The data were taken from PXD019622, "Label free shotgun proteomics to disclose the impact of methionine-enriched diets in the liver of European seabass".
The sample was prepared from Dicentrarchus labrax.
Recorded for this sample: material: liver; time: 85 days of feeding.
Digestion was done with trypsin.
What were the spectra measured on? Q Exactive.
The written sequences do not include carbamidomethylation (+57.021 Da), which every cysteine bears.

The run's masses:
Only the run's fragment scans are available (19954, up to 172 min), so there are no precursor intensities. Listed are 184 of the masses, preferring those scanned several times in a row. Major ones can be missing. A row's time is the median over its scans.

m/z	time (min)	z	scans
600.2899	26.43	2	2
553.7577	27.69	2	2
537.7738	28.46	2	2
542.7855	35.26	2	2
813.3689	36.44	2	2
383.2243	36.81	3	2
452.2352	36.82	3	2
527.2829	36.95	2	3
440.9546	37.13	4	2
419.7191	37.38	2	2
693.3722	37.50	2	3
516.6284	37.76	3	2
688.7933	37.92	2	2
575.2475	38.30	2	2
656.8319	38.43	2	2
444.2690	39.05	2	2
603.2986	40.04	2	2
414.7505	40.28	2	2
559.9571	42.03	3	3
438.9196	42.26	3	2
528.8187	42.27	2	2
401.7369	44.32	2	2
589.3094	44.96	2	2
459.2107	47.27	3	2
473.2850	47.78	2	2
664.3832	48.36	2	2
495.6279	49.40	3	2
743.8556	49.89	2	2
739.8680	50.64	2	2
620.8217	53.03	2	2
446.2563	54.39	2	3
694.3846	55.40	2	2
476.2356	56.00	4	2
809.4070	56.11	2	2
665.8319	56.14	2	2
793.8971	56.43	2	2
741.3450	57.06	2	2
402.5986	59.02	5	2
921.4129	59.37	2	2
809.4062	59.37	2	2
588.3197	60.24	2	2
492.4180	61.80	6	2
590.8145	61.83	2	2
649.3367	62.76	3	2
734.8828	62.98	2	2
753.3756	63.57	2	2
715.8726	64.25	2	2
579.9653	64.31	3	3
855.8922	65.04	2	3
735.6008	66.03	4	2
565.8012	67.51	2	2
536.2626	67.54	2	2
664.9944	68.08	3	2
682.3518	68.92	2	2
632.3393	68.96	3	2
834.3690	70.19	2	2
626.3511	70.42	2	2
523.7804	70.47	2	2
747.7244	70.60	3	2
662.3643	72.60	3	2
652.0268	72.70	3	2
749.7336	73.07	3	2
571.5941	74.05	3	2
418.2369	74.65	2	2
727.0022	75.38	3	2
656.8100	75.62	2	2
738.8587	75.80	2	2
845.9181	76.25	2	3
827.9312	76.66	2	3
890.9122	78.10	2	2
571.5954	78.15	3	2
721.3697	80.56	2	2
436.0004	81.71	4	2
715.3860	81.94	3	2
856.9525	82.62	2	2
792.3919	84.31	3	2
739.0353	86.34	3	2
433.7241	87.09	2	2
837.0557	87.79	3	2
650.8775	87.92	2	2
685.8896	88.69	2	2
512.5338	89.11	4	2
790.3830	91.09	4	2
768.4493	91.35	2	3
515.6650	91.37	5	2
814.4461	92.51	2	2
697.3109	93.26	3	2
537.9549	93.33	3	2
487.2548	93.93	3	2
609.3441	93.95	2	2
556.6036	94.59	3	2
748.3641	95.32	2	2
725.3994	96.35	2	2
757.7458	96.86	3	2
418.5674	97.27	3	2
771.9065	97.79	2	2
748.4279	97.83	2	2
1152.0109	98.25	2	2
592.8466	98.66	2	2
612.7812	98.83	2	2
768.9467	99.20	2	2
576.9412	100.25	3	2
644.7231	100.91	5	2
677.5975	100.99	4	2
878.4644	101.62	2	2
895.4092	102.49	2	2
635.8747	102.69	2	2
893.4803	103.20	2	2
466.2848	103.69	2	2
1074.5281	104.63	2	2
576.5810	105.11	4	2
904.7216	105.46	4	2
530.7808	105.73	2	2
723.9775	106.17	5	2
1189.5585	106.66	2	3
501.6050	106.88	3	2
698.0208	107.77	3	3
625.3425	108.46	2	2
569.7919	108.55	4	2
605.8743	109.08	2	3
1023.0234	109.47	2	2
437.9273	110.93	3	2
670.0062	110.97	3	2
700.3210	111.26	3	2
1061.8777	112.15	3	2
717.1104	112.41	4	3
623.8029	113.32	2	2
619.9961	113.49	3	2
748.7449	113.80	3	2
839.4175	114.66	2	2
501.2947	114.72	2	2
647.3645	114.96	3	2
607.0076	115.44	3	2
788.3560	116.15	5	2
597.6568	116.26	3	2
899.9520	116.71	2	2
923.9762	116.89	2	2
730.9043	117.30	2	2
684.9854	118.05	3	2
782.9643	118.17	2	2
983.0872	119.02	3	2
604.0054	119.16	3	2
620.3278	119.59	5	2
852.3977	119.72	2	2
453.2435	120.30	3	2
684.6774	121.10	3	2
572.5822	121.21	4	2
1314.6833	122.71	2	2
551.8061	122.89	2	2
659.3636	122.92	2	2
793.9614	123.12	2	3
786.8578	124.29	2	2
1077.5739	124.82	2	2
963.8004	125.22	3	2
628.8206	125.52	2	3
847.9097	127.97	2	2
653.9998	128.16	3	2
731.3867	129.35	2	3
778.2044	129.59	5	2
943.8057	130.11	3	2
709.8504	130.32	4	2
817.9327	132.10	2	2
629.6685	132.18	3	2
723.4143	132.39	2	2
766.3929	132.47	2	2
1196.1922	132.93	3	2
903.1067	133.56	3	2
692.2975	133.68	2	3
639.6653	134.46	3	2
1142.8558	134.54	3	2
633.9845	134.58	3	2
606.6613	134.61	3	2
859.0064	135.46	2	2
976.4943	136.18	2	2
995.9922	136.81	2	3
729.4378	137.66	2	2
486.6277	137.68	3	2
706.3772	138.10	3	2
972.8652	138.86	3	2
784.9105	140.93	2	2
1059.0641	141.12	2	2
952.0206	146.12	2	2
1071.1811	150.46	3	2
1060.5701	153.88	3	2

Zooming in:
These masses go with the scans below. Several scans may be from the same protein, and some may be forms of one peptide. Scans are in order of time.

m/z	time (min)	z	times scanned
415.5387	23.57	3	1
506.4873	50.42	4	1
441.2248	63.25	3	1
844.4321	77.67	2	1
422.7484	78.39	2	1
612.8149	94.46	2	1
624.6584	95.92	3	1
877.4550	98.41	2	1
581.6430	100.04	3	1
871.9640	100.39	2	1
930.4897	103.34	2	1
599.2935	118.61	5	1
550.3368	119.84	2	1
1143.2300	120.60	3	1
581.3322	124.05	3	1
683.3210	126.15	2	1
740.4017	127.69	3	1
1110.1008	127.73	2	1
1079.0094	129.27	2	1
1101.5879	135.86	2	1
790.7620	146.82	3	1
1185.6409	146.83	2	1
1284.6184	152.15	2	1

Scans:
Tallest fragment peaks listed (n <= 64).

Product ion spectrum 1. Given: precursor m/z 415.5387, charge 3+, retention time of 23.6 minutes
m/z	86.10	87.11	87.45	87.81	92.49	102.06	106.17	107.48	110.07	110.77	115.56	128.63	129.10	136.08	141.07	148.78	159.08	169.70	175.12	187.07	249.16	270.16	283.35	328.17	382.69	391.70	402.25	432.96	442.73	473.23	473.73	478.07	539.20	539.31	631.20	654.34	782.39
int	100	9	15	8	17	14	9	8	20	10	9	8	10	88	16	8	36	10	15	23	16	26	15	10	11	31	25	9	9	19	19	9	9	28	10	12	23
Candidate sequences:
  GEIYGADHGVAR (99%)
Explained peaks:
ion	m/z
y1	175.12
y4	402.25
y5	539.31
y5^2	270.16
y6	654.34
y8	782.39
y8^2	391.70
y9^2	473.23
b2	187.07
y8-18^2	382.69
a2	159.08
imm L/I	86.10
imm E	102.06
imm H	110.07
imm Y	136.08
y9^2 13C	473.73

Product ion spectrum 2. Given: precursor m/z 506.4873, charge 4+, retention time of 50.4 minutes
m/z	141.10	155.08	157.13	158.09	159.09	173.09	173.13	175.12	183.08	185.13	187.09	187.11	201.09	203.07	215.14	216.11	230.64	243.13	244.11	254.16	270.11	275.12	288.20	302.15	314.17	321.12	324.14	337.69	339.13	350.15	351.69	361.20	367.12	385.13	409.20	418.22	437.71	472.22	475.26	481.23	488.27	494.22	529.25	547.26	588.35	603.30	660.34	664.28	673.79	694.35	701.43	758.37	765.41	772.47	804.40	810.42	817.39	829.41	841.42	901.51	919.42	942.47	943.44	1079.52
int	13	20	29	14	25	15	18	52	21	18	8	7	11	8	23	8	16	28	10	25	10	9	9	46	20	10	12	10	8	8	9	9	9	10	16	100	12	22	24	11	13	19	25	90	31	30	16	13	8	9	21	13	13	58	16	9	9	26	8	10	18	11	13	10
Candidate sequences:
  EASDPRPHDVDGSLEGWR (90%)
Explained peaks:
ion	m/z
y1	175.12
y2	361.20
y3	418.22
y4	547.26
y5	660.34
y7	804.40
y8	919.42
b2	201.09
y1-17	158.09
y4-18	529.25
b2-18	183.08
b3-18	270.11
b4-18	385.13
b9-18^2	494.22
a2	173.09
internal PHD	350.15
internal PRPH	488.27
internal PRPHD	603.30
imm W	159.09

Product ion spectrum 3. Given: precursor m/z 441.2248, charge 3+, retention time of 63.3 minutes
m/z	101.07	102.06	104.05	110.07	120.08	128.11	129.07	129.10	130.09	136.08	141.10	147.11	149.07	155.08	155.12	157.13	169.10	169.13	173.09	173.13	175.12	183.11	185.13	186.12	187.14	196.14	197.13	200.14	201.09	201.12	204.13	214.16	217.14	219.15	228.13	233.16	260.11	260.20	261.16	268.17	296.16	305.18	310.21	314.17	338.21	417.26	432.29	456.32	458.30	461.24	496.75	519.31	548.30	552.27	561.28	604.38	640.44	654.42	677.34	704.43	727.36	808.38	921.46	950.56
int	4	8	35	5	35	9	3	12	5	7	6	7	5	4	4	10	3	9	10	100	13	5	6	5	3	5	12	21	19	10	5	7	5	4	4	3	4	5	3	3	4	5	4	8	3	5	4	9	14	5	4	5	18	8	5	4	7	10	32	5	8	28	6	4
Candidate sequences:
  SIEALMEMNKR (99%)
Explained peaks:
ion	m/z
y1	175.12
y3	417.26
y4	548.30
y5	677.34
y6	808.38
y7	921.46
y7^2	461.24
y8^2	496.75
y9^2	561.28
b2	201.12
y9-18^2	552.27
b2-18	183.11
a2	173.13
internal AL-28	157.13
internal EA-28	173.09
internal AL	185.13
internal EA	201.09
internal IEA-18	296.16
internal IEA	314.17
imm E	102.06
imm M	104.05

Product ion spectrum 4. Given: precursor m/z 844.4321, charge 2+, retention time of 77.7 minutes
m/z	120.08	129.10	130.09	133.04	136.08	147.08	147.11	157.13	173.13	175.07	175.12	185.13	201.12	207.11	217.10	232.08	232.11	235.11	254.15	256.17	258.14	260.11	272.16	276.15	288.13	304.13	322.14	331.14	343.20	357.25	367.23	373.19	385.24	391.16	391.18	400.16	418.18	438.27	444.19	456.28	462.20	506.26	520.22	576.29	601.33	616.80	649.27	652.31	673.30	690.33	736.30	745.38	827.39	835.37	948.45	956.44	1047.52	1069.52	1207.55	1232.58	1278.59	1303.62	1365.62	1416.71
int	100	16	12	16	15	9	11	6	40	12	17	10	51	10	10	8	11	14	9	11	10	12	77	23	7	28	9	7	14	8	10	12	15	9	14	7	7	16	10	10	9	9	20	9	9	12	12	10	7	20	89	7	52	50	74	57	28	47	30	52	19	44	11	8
Candidate sequences:
  SLALAYIEHNCLQR (99%)
Explained peaks:
ion	m/z
y1	175.12
y4	576.29
y5	690.33
y6	827.39
y7	956.44
y8	1069.52
y9	1232.58
y9^2	616.80
y10	1303.62
y10^2	652.31
y11	1416.71
b2	201.12
b3	272.16
b4	385.24
b5	456.28
y5-17	673.30
b3-18	254.15
b4-18	367.23
b5-18	438.27
b6-18	601.33
a2	173.13
a4	357.25
internal LA-28	157.13
internal LA	185.13
internal AY-28	207.11
internal AY	235.11
internal ALA	256.17
imm C(cam)	133.04
imm Y	136.08

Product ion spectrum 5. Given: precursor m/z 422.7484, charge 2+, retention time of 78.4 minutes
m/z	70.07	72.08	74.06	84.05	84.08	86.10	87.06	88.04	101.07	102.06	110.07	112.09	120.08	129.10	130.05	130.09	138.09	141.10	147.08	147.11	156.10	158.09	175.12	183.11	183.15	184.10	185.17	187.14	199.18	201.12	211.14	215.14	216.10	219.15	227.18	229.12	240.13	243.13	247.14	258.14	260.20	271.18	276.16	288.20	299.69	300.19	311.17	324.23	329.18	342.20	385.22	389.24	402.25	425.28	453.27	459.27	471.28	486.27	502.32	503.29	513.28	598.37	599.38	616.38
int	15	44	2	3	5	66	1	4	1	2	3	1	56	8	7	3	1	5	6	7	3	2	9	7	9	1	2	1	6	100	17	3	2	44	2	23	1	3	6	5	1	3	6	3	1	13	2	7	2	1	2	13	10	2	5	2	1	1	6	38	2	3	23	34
Candidate sequences:
  LDITNLR (85%)
Explained peaks:
ion	m/z
y1	175.12
y2	288.20
y3	402.25
y4	503.29
y5	616.38
b2	229.12
b3	342.20
y1-17	158.09
y2-17	271.18
y3-17	385.22
y4-17	486.27
y5-18	598.37
y5-18^2	299.69
a2	201.12
internal IT-28	187.14
internal IT	215.14
internal TN	216.10
internal ITN-18	311.17
internal ITN	329.18
imm T	74.06
imm L/I	86.10
imm N	87.06
imm D	88.04
imm R-17	112.09

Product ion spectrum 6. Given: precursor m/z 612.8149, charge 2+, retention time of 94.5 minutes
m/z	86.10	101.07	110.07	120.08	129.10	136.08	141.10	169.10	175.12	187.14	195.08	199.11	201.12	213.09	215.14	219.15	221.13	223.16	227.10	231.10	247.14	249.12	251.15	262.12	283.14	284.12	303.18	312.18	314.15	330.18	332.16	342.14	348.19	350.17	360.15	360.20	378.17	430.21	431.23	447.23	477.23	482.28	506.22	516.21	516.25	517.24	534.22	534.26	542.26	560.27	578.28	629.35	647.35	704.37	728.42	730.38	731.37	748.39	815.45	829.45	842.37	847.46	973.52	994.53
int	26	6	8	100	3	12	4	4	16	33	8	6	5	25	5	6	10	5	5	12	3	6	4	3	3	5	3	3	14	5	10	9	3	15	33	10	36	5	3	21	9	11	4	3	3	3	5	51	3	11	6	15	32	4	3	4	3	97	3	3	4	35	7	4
Candidate sequences:
  [Acetyl]-STFVTLSSGQR (99%)
Explained peaks:
ion	m/z
y1	175.12
y2	303.18
y3	360.20
y4	447.23
y5	534.26
y6	647.35
y7	748.39
y8	847.46
y9	994.53
b2	231.10
b3	378.17
b4	477.23
b5	578.28
y4-17	430.21
y5-18	516.25
y5-17	517.24
y7-18	730.38
y7-17	731.37
y8-18	829.45
b2-18	213.09
b3-18	360.15
b5-18	560.27
a3	350.17
internal VT	201.12
internal FV-28	219.15
internal TF-28	221.13
internal FV	247.14
internal TF	249.12
internal TFV-18	330.18
internal TFV	348.19
imm L/I	86.10
imm Q	101.07
imm F	120.08
Likely also present: TLPEGSYIGTSVFGIHR, charge 3, m/z 611.99; its peaks: b2 215.14, y2 312.18, y4 482.28, y5 629.35, y6 728.42, y7 815.45, y9 973.52

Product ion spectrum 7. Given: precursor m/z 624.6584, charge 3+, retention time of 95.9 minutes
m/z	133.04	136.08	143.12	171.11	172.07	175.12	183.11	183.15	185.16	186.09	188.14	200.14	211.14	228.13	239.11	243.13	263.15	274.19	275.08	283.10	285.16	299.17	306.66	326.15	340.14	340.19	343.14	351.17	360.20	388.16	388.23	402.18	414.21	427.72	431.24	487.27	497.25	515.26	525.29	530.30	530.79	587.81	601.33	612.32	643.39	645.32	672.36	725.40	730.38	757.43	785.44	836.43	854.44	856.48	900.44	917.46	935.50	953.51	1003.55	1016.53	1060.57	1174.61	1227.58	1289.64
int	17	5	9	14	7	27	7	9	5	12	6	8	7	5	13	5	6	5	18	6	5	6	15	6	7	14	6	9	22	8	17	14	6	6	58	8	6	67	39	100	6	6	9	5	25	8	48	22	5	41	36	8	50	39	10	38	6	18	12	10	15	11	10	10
Candidate sequences:
  LGQNGLDNGFALFHNVR (99%)
Explained peaks:
ion	m/z
y1	175.12
y2	274.19
y3	388.23
y4	525.29
y4^2	263.15
y5	672.36
y6	785.44
y7	856.48
y8	1003.55
y9	1060.57
y9^2	530.79
y10	1174.61
y10^2	587.81
y11	1289.64
y11^2	645.32
y13^2	730.38
b2	171.11
b3	299.17
a2	143.12
internal NGL	285.16

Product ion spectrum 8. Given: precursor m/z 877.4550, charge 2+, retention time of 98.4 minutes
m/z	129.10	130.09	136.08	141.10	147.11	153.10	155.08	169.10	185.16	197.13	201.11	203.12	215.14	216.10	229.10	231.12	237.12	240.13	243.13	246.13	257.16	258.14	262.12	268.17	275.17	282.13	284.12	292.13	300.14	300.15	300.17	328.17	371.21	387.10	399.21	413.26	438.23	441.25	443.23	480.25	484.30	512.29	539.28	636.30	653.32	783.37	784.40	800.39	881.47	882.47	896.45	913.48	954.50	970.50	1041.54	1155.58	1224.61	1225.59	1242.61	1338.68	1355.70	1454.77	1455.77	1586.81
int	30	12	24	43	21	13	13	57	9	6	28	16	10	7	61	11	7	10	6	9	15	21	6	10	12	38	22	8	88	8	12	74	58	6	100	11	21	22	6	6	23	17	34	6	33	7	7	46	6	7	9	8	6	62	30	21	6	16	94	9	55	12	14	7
Candidate sequences:
  APMVISNAGIFNTYQK (99%)
Explained peaks:
ion	m/z
y1	147.11
y2	275.17
y3	438.23
y4	539.28
y5	653.32
y6	800.39
y7	913.48
y8	970.50
y9	1041.54
y10	1155.58
y11	1242.61
y12	1355.70
y13	1454.77
b2	169.10
b3	300.14
b4	399.21
b5	512.29
b8	784.40
b10	954.50
y1-18	129.10
y1-17	130.09
y2-18	257.16
y2-17	258.14
y5-17	636.30
y6-17	783.37
y7-17	896.45
y11-17	1225.59
y12-17	1338.68
b3-18	282.13
a2	141.10
a4	371.21
a5	484.30
internal PM-28	201.11
internal MV-28	203.12
internal NT	216.10
internal PM	229.10
internal MV	231.12
internal FN	262.12
internal YQ	292.13
internal PMV	328.17
internal PMVI	441.25
imm Y	136.08
y13 13C	1455.77

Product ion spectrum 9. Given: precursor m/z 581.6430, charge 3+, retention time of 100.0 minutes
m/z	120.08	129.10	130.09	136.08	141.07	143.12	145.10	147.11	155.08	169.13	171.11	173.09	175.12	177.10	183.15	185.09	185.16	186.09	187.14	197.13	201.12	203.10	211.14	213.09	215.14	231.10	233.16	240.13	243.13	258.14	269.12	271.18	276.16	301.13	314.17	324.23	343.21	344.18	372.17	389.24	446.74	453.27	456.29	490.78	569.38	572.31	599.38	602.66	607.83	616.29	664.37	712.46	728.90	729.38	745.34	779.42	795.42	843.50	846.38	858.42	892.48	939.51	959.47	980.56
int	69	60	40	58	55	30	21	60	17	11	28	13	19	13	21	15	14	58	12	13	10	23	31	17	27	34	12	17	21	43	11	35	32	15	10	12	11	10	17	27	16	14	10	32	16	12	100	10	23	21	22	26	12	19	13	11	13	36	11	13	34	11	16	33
Candidate sequences:
  GGATEIAYHMIPIIEK (99%)
Explained peaks:
ion	m/z
y1	147.11
y2	276.16
y3	389.24
y5	599.38
y6	712.46
y7	843.50
y8	980.56
y8^2	490.78
y9^2	572.31
y10^2	607.83
y11^2	664.37
y12^2	728.90
y13^2	779.42
b3	186.09
y1-18	129.10
y1-17	130.09
y2-18	258.14
b4-18	269.12
internal AT-28	145.10
internal AT-18	155.08
internal AT	173.09
internal IP-28	183.15
internal TE-28	203.10
internal IP	211.14
internal TE-18	213.09
internal EI-28	215.14
internal TE	231.10
internal EI	243.13
internal YH	301.13
internal EIA	314.17
internal IPI	324.23
internal TEI	344.18
internal AYH	372.17
internal PIIE	453.27
imm Y	136.08

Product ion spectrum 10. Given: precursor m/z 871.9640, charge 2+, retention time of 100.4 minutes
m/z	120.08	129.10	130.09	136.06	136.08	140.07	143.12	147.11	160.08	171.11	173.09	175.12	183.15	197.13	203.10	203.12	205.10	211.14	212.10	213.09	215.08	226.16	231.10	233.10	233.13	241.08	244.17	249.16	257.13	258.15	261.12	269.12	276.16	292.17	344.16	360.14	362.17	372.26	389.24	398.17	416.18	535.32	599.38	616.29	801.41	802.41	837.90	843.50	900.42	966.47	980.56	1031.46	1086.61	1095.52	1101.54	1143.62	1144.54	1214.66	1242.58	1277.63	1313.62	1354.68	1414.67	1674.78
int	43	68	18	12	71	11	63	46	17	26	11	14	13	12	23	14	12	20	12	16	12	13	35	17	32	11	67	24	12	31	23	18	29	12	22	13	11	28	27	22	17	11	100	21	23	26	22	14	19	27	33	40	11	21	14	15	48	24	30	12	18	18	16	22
The same neutral mass as scan 9, at another charge and at about the same time. Shared peaks include that scan's y1, y2, y3, y5, y7 and y8.
Candidate sequences:
  GGATEIAYHMIPIIEK (99%)
Explained peaks:
ion	m/z
y1	147.11
y2	276.16
y3	389.24
y5	599.38
y7	843.50
y8	980.56
y9	1143.62
y10	1214.66
b5	416.18
b9	900.42
b10	1031.46
b11	1144.54
b13	1354.68
y1-18	129.10
y1-17	130.09
y2-18	258.15
b4-18	269.12
b5-18	398.17
imm Y	136.08

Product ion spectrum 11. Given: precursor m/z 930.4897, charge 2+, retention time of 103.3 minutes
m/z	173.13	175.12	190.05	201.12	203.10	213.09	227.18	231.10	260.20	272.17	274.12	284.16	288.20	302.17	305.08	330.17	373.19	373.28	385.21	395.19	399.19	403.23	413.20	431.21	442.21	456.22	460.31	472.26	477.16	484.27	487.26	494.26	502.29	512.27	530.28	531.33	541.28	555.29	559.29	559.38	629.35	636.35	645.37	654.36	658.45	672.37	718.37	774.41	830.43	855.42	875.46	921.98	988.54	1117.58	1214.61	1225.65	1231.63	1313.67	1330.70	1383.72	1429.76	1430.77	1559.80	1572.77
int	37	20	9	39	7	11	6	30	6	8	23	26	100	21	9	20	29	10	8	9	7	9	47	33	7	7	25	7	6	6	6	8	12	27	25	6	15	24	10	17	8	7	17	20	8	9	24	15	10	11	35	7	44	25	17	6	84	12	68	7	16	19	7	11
Candidate sequences:
  SLTEVVNELTENKDLR (99%)
Explained peaks:
ion	m/z
y1	175.12
y2	288.20
y3	403.23
y4	531.33
y5	645.37
y6	774.41
y7	875.46
y8	988.54
y9	1117.58
y10	1231.63
y11	1330.70
y12	1429.76
y14^2	830.43
b2	201.12
b3	302.17
b4	431.21
b5	530.28
b6	629.35
b14	1572.77
y10-17	1214.61
y11-17	1313.67
b3-18	284.16
b4-18	413.20
b5-18	512.27
a2	173.13
a5	502.29
precursor-17^2	921.98
internal TE-28	203.10
internal TE-18	213.09
internal TE	231.10
internal TEV	330.17
y12 13C	1430.77

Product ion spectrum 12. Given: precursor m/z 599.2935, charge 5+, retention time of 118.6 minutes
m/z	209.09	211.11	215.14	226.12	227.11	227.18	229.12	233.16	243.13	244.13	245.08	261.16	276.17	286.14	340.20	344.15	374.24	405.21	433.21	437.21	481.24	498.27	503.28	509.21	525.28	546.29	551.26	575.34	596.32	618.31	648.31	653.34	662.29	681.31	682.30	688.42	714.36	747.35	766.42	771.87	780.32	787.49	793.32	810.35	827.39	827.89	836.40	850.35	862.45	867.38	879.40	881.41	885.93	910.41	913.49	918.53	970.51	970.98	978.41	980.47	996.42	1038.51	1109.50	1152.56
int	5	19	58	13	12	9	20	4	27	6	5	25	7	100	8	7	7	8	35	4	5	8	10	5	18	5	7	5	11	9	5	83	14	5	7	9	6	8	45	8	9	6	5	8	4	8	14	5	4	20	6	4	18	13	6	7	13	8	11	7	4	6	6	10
Candidate sequences: none found

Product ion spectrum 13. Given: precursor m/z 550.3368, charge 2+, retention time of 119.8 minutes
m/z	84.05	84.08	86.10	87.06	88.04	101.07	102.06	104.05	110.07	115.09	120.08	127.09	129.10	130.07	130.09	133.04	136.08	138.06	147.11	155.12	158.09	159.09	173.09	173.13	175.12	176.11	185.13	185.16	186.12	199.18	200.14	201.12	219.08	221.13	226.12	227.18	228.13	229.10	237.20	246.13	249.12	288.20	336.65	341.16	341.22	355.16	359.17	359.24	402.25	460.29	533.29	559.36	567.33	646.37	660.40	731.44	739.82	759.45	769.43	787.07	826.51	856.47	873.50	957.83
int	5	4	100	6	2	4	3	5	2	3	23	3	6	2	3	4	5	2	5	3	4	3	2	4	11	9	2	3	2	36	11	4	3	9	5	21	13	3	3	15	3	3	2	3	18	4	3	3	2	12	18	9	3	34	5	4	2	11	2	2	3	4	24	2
Candidate sequences:
  LLNILMNLR (99%)
Explained peaks:
ion	m/z
y1	175.12
y2	288.20
y3	402.25
y4	533.29
y5	646.37
y6	759.45
y7	873.50
b2	227.18
b3	341.22
y1-17	158.09
y7-17	856.47
a2	199.18
internal LN-28	200.14
internal LN	228.13
internal LMN	359.17
imm L/I	86.10
imm N	87.06
imm M	104.05

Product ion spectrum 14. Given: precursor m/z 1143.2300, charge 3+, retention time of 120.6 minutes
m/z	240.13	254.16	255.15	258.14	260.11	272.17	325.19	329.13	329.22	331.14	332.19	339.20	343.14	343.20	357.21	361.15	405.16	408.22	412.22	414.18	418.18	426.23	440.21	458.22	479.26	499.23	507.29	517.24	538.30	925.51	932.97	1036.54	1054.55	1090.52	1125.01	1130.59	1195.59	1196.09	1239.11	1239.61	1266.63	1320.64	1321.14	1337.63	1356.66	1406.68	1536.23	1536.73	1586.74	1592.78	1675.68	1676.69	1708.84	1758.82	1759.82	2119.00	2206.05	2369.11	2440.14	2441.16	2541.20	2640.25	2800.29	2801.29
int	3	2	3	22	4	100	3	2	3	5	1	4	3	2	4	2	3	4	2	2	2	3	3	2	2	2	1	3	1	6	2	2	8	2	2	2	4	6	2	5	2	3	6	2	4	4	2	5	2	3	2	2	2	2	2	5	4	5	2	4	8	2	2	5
Candidate sequences:
  SVAVCVTAYSPLGSGDRPWASPDEPSLLQDPR (90%)
Explained peaks:
ion	m/z
y2	272.17
y8	925.51
y9	1054.55
y11	1266.63
y20^2	1090.52
y22^2	1195.59
y23^2	1239.11
y24	2640.25
y24^2	1320.64
y26^2	1406.68
y28^2	1536.23
b3	258.14
b4	357.21
b5	517.24
b27	2800.29
y2-18	254.16
y2-17	255.15
y9-18	1036.54
y14-18	1592.78
b3-18	240.13
b4-18	339.20
b5-18	499.23
a4	329.22
internal VC	260.11
internal AVC	331.14
internal CVT-18	343.14
internal CVT	361.15
internal PLGSG	412.22
y22^2 13C	1196.09
y23^2 13C	1239.61
y24^2 13C	1321.14
y28^2 13C	1536.73
b27 13C	2801.29

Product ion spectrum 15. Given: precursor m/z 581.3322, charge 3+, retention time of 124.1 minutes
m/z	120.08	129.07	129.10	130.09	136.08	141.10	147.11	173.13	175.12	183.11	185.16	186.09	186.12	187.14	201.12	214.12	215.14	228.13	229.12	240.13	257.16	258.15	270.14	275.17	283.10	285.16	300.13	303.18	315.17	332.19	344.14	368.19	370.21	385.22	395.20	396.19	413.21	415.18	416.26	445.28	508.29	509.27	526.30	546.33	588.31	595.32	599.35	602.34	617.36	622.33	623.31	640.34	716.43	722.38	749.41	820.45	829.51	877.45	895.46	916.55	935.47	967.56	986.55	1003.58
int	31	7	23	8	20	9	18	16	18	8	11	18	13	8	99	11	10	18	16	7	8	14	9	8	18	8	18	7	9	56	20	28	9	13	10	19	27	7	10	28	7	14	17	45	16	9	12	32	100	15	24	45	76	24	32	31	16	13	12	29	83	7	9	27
Candidate sequences: unknown

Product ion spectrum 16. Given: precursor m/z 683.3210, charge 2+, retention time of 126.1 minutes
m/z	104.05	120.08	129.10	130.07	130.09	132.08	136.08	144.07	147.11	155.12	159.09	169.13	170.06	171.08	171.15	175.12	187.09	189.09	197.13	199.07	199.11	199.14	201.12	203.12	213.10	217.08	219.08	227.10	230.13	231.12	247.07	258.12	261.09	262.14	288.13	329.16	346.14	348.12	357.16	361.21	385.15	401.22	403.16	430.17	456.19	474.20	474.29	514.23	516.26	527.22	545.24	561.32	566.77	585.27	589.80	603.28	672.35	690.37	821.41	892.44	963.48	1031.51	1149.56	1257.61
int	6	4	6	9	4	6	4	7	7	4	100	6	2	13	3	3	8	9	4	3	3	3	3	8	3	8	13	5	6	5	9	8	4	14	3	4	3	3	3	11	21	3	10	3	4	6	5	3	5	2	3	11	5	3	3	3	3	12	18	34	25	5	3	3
Candidate sequences:
  DTWAAMESLVDK (99%)
Explained peaks:
ion	m/z
y1	147.11
y2	262.14
y3	361.21
y4	474.29
y5	561.32
y6	690.37
y7	821.41
y8	892.44
y9	963.48
y10	1149.56
b2	217.08
b3	403.16
b4	474.20
b5	545.24
y1-18	129.10
y1-17	130.09
y6-18	672.35
y10-17^2	566.77
b2-18	199.07
b3-18	385.15
b4-18	456.19
b5-18	527.22
a2	189.09
internal SL	201.12
internal WA-28	230.13
internal WA	258.12
internal ME	261.09
internal TW	288.13
internal WAA	329.16
internal MES	348.12
imm M	104.05
imm W	159.09

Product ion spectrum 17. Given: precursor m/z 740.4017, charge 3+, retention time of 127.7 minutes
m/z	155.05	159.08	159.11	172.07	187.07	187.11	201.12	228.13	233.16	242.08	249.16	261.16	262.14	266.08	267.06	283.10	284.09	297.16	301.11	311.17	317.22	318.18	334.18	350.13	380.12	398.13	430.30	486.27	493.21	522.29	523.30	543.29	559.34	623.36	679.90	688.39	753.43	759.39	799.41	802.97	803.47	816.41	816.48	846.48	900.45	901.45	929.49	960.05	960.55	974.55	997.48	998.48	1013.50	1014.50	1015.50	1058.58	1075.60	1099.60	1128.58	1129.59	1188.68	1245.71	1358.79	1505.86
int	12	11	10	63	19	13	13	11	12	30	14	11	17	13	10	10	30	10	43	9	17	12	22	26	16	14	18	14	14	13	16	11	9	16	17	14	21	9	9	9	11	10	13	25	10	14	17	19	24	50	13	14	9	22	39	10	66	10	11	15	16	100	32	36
Candidate sequences:
  NGEGGLSVFLGLTGTKEELGLK (99%)
Explained peaks:
ion	m/z
y3	317.22
y3^2	159.11
y4	430.30
y5	559.34
y6	688.39
y7	816.48
y9	974.55
y10	1075.60
y11	1188.68
y12	1245.71
y12^2	623.36
y13	1358.79
y13^2	679.90
y14	1505.86
y14^2	753.43
y15^2	802.97
y16^2	846.48
y19^2	960.05
b2	172.07
b3	301.11
y10-17	1058.58
b2-17	155.05
b3-18	283.10
b3-17	284.09
b5-17	398.13
b11-18	1013.50
b11-17	1014.50
internal TG	159.08
internal GE	187.07
internal SV	187.11
internal LS	201.12
internal GGL	228.13
internal FL-28	233.16
internal FL	261.16
internal FLG	318.18
internal SVF	334.18
y15^2 13C	803.47
y19^2 13C	960.55

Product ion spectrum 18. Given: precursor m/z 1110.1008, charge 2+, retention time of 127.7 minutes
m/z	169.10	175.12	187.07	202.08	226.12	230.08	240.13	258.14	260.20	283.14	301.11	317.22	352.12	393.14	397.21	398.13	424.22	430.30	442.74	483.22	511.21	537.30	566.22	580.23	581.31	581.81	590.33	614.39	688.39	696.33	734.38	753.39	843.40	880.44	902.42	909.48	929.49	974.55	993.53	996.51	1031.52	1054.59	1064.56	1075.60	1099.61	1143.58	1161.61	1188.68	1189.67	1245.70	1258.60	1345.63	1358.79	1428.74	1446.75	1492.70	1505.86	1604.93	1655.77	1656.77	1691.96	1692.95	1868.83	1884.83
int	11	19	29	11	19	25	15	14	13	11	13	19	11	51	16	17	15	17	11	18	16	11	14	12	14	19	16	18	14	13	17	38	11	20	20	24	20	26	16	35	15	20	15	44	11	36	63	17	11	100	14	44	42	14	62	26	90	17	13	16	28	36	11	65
The same neutral mass as scan 17, at another charge and at about the same time. The peaks in common include scan 17's y4, y6, y9, y10, y11, y12, y13 and y14.
Candidate sequences:
  NGEGGLSVFLGLTGTKEELGLK (99%)
Explained peaks:
ion	m/z
y2	260.20
y3	317.22
y4	430.30
y6	688.39
y9	974.55
y10	1075.60
y11	1188.68
y12	1245.70
y13	1358.79
y14	1505.86
y15	1604.93
y16	1691.96
b3	301.11
b11	1031.52
b5-17	398.13
b6-17	511.21
b8-18	696.33
b9-18	843.40
internal GLS-18	240.13
internal GLS	258.14
y16 13C	1692.95

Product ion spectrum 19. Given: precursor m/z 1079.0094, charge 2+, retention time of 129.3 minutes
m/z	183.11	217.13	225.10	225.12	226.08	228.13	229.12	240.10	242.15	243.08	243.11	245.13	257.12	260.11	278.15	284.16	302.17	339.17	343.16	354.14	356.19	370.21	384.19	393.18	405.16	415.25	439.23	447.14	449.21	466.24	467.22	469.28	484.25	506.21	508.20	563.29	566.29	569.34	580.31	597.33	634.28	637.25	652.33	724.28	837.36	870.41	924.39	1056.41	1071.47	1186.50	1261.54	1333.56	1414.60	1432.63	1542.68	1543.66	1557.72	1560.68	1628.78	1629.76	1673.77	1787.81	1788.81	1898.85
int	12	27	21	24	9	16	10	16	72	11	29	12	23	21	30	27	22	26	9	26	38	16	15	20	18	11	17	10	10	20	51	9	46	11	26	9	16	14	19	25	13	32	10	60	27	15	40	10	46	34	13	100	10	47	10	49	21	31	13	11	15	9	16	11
Candidate sequences:
  IQQNLQVFDFSLSEDDMK (99%)
Explained peaks:
ion	m/z
y2	278.15
y3	393.18
y4	508.20
y5	637.25
y6	724.28
y7	837.36
y8	924.39
y9	1071.47
y10	1186.50
y11	1333.56
y12	1432.63
y13	1560.68
y14	1673.77
y15	1787.81
b2	242.15
b3	370.21
b4	484.25
b5	597.33
y13-18	1542.68
y13-17	1543.66
y16-17	1898.85
b2-17	225.12
b4-18	466.24
b4-17	467.22
b5-17	580.31
a5	569.34
internal NL	228.13
internal QN	243.11
internal QQ	257.12
internal QNL	356.19
internal SEDD	447.14
y15 13C	1788.81

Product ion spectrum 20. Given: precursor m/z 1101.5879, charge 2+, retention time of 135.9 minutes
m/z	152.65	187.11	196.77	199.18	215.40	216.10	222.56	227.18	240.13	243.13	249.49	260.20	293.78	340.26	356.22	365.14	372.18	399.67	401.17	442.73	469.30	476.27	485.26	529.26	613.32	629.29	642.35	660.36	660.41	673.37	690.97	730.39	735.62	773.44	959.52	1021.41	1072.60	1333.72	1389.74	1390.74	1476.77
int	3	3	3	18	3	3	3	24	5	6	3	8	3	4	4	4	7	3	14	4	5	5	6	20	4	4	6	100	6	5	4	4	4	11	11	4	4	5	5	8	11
Candidate sequences:
  LIIEEQSGPYIWIPSSEKL (99%)
Explained peaks:
ion	m/z
y2	260.20
y4	476.27
y6	660.36
y7	773.44
y8	959.52
y9	1072.60
y12	1389.74
y13	1476.77
b2	227.18
b3	340.26
b4	469.30
y6-18	642.35
a2	199.18
internal QS	216.10
internal IE	243.13
internal IIE	356.22
internal IEE	372.18
internal PSSE	401.17
internal IIEE	485.26
internal PSSEK	529.26
internal PYIWI	673.37
y12 13C	1390.74

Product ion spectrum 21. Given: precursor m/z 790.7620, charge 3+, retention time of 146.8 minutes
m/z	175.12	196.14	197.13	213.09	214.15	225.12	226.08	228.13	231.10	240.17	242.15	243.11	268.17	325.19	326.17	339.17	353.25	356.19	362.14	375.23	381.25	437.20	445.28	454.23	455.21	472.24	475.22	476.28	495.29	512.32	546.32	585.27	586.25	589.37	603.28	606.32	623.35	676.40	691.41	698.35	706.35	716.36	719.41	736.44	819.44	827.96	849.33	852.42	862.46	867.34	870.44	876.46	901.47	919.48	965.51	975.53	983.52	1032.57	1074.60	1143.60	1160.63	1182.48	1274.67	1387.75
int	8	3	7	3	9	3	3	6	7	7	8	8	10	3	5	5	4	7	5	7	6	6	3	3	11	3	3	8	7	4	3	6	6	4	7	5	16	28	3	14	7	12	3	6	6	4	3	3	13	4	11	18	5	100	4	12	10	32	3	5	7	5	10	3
Candidate sequences:
  QLTEMLPGILNQLGADSLTSLR (99%)
Explained peaks:
ion	m/z
y1	175.12
y3	375.23
y4	476.28
y5	589.37
y6	676.40
y8	862.46
y9	919.48
y10	1032.57
y11	1160.63
y12	1274.67
y13	1387.75
y16^2	827.96
b2	242.15
b4	472.24
b5	603.28
b6	716.36
b8	870.44
b9	983.52
y9-18	901.47
y11-17	1143.60
y16-17^2	819.44
b2-17	225.12
b3-18	325.19
b3-17	326.17
b4-18	454.23
b4-17	455.21
b5-18	585.27
b5-17	586.25
b6-18	698.35
b8-18	852.42
b9-18	965.51
a2	214.15
internal TE-18	213.09
internal LN	228.13
internal TE	231.10
internal NQ	243.11
internal LPG	268.17
internal LNQ	356.19
internal TEM	362.14
internal LPGI	381.25
internal LTEM	475.22
internal PGILN	495.29
internal PGILNQ	623.35

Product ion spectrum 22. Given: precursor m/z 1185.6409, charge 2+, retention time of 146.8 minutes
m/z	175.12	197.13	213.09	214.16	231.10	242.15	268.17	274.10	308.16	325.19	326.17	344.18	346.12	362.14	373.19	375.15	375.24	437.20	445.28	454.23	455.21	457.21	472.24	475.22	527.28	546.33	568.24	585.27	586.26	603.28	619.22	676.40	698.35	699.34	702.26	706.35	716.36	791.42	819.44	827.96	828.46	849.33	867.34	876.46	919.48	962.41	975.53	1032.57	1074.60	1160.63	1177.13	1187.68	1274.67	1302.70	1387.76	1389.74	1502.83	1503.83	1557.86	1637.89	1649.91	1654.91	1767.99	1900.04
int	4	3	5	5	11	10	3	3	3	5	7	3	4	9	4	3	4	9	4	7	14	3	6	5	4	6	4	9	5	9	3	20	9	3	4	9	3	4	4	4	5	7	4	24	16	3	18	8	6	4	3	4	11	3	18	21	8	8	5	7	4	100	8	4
The same neutral mass as scan 21, in a different charge state and at about the same time. The peaks in common include scan 21's y3, y6, y9, y10, y11, y12, y13 and y16^2.
Candidate sequences:
  QLTEMLPGILNQLGADSLTSLR (99%)
Explained peaks:
ion	m/z
y1	175.12
y3	375.24
y6	676.40
y7	791.42
y9	919.48
y10	1032.57
y11	1160.63
y12	1274.67
y13	1387.76
y15	1557.86
y16	1654.91
y16^2	827.96
y17	1767.99
b2	242.15
b4	472.24
b5	603.28
b6	716.36
y16-17	1637.89
y16-17^2	819.44
b3-18	325.19
b3-17	326.17
b4-18	454.23
b4-17	455.21
b5-18	585.27
b5-17	586.26
b6-18	698.35
b6-17	699.34
a2	214.16
precursor-17^2	1177.13
internal TE-18	213.09
internal TE	231.10
internal LPG	268.17
internal ADS	274.10
internal LTE	344.18
internal TEM	362.14
internal LTEM	475.22
y16^2 13C	828.46

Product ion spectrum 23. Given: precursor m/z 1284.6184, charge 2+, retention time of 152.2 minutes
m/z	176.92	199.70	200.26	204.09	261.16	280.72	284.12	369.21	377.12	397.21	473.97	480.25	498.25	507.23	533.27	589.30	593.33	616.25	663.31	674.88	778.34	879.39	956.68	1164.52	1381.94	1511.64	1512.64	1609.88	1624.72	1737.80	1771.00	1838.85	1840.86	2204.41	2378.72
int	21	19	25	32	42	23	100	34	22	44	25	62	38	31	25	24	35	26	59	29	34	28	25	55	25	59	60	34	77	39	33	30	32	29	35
Candidate sequences:
  YGIPDALTILSEMGEVTDGVMDNK (90%)
Explained peaks:
ion	m/z
y2	261.16
y4	507.23
y6	663.31
y7	778.34
y8	879.39
y11	1164.52
y14	1511.64
y15	1624.72
y16	1737.80
y17	1838.85
internal PDA	284.12
internal IPDA	397.21
internal PDALT	498.25
y14 13C	1512.64

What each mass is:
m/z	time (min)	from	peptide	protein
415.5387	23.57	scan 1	GEIYGADHGVAR	retsat.2
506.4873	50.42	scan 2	EASDPRPHDVDGSLEGWR	F-actin-capping protein subunit alpha (A0A8C4HZ21)
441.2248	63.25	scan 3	SIEALMEMNKR	Discs, large homolog 3 (Drosophila) (A0A8C4HQ77)
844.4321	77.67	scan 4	SLALAYIEHNCLQR	Acyl-coenzyme A oxidase (A0A8C4GXS4)
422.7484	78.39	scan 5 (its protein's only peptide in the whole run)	LDITNLR	sh3pxd2b (rests on one peptide)
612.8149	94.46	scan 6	[Acetyl]-STFVTLSSGQR	akr1a1a
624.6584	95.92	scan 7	LGQNGLDNGFALFHNVR	Acyl-coenzyme A oxidase (A0A8C4GXS4)
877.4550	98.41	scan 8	APMVISNAGIFNTYQK	retsat.2
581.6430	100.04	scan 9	GGATEIAYHMIPIIEK	retsat.2
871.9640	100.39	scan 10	GGATEIAYHMIPIIEK	retsat.2
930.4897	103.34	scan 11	SLTEVVNELTENKDLR	retsat.2
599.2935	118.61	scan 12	not assigned	-
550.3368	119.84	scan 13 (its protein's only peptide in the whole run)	LLNILMNLR	chd1l (rests on one peptide)
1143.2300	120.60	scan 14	SVAVCVTAYSPLGSGDRPWASPDEPSLLQDPR	akr1a1a
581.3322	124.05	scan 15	not assigned	-
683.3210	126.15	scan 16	DTWAAMESLVDK	akr1a1a
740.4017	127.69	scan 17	NGEGGLSVFLGLTGTKEELGLK	retsat.2
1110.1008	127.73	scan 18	NGEGGLSVFLGLTGTKEELGLK	retsat.2
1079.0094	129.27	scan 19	IQQNLQVFDFSLSEDDMK	akr1a1a
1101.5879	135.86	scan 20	LIIEEQSGPYIWIPSSEKL	Discs, large homolog 3 (Drosophila) (A0A8C4HQ77)
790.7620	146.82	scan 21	QLTEMLPGILNQLGADSLTSLR	BTF3
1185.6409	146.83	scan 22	QLTEMLPGILNQLGADSLTSLR	BTF3
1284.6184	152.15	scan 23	YGIPDALTILSEMGEVTDGVMDNK	ccdc47

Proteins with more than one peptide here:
- Scans 1, 8, 9, 10, 11, 17 and 18: 5 peptides of All-trans-retinol 13,14-reductase (retsat.2, A0A8C4HDT6). These scans cover residues 201-216, 254-269, 307-322, 343-364 and 493-504 of its 574 residues.
- Scans 3 and 20: 2 peptides of Discs, large homolog 3 (Drosophila) (A0A8C4HQ77). These scans cover residues 790-800 and 842-860 of its 860 residues.
- Scans 4 and 7: 2 peptides of Acyl-coenzyme A oxidase (A0A8C4GXS4). These scans cover residues 311-327 and 617-630 of its 731 residues.
- Scans 6, 14, 16 and 19: 4 peptides of alcohol dehydrogenase (NADP(+)) (akr1a1a, A0A8P4KB92). These scans cover residues 6-16, 145-156, 205-236 and 273-290 of its 328 residues.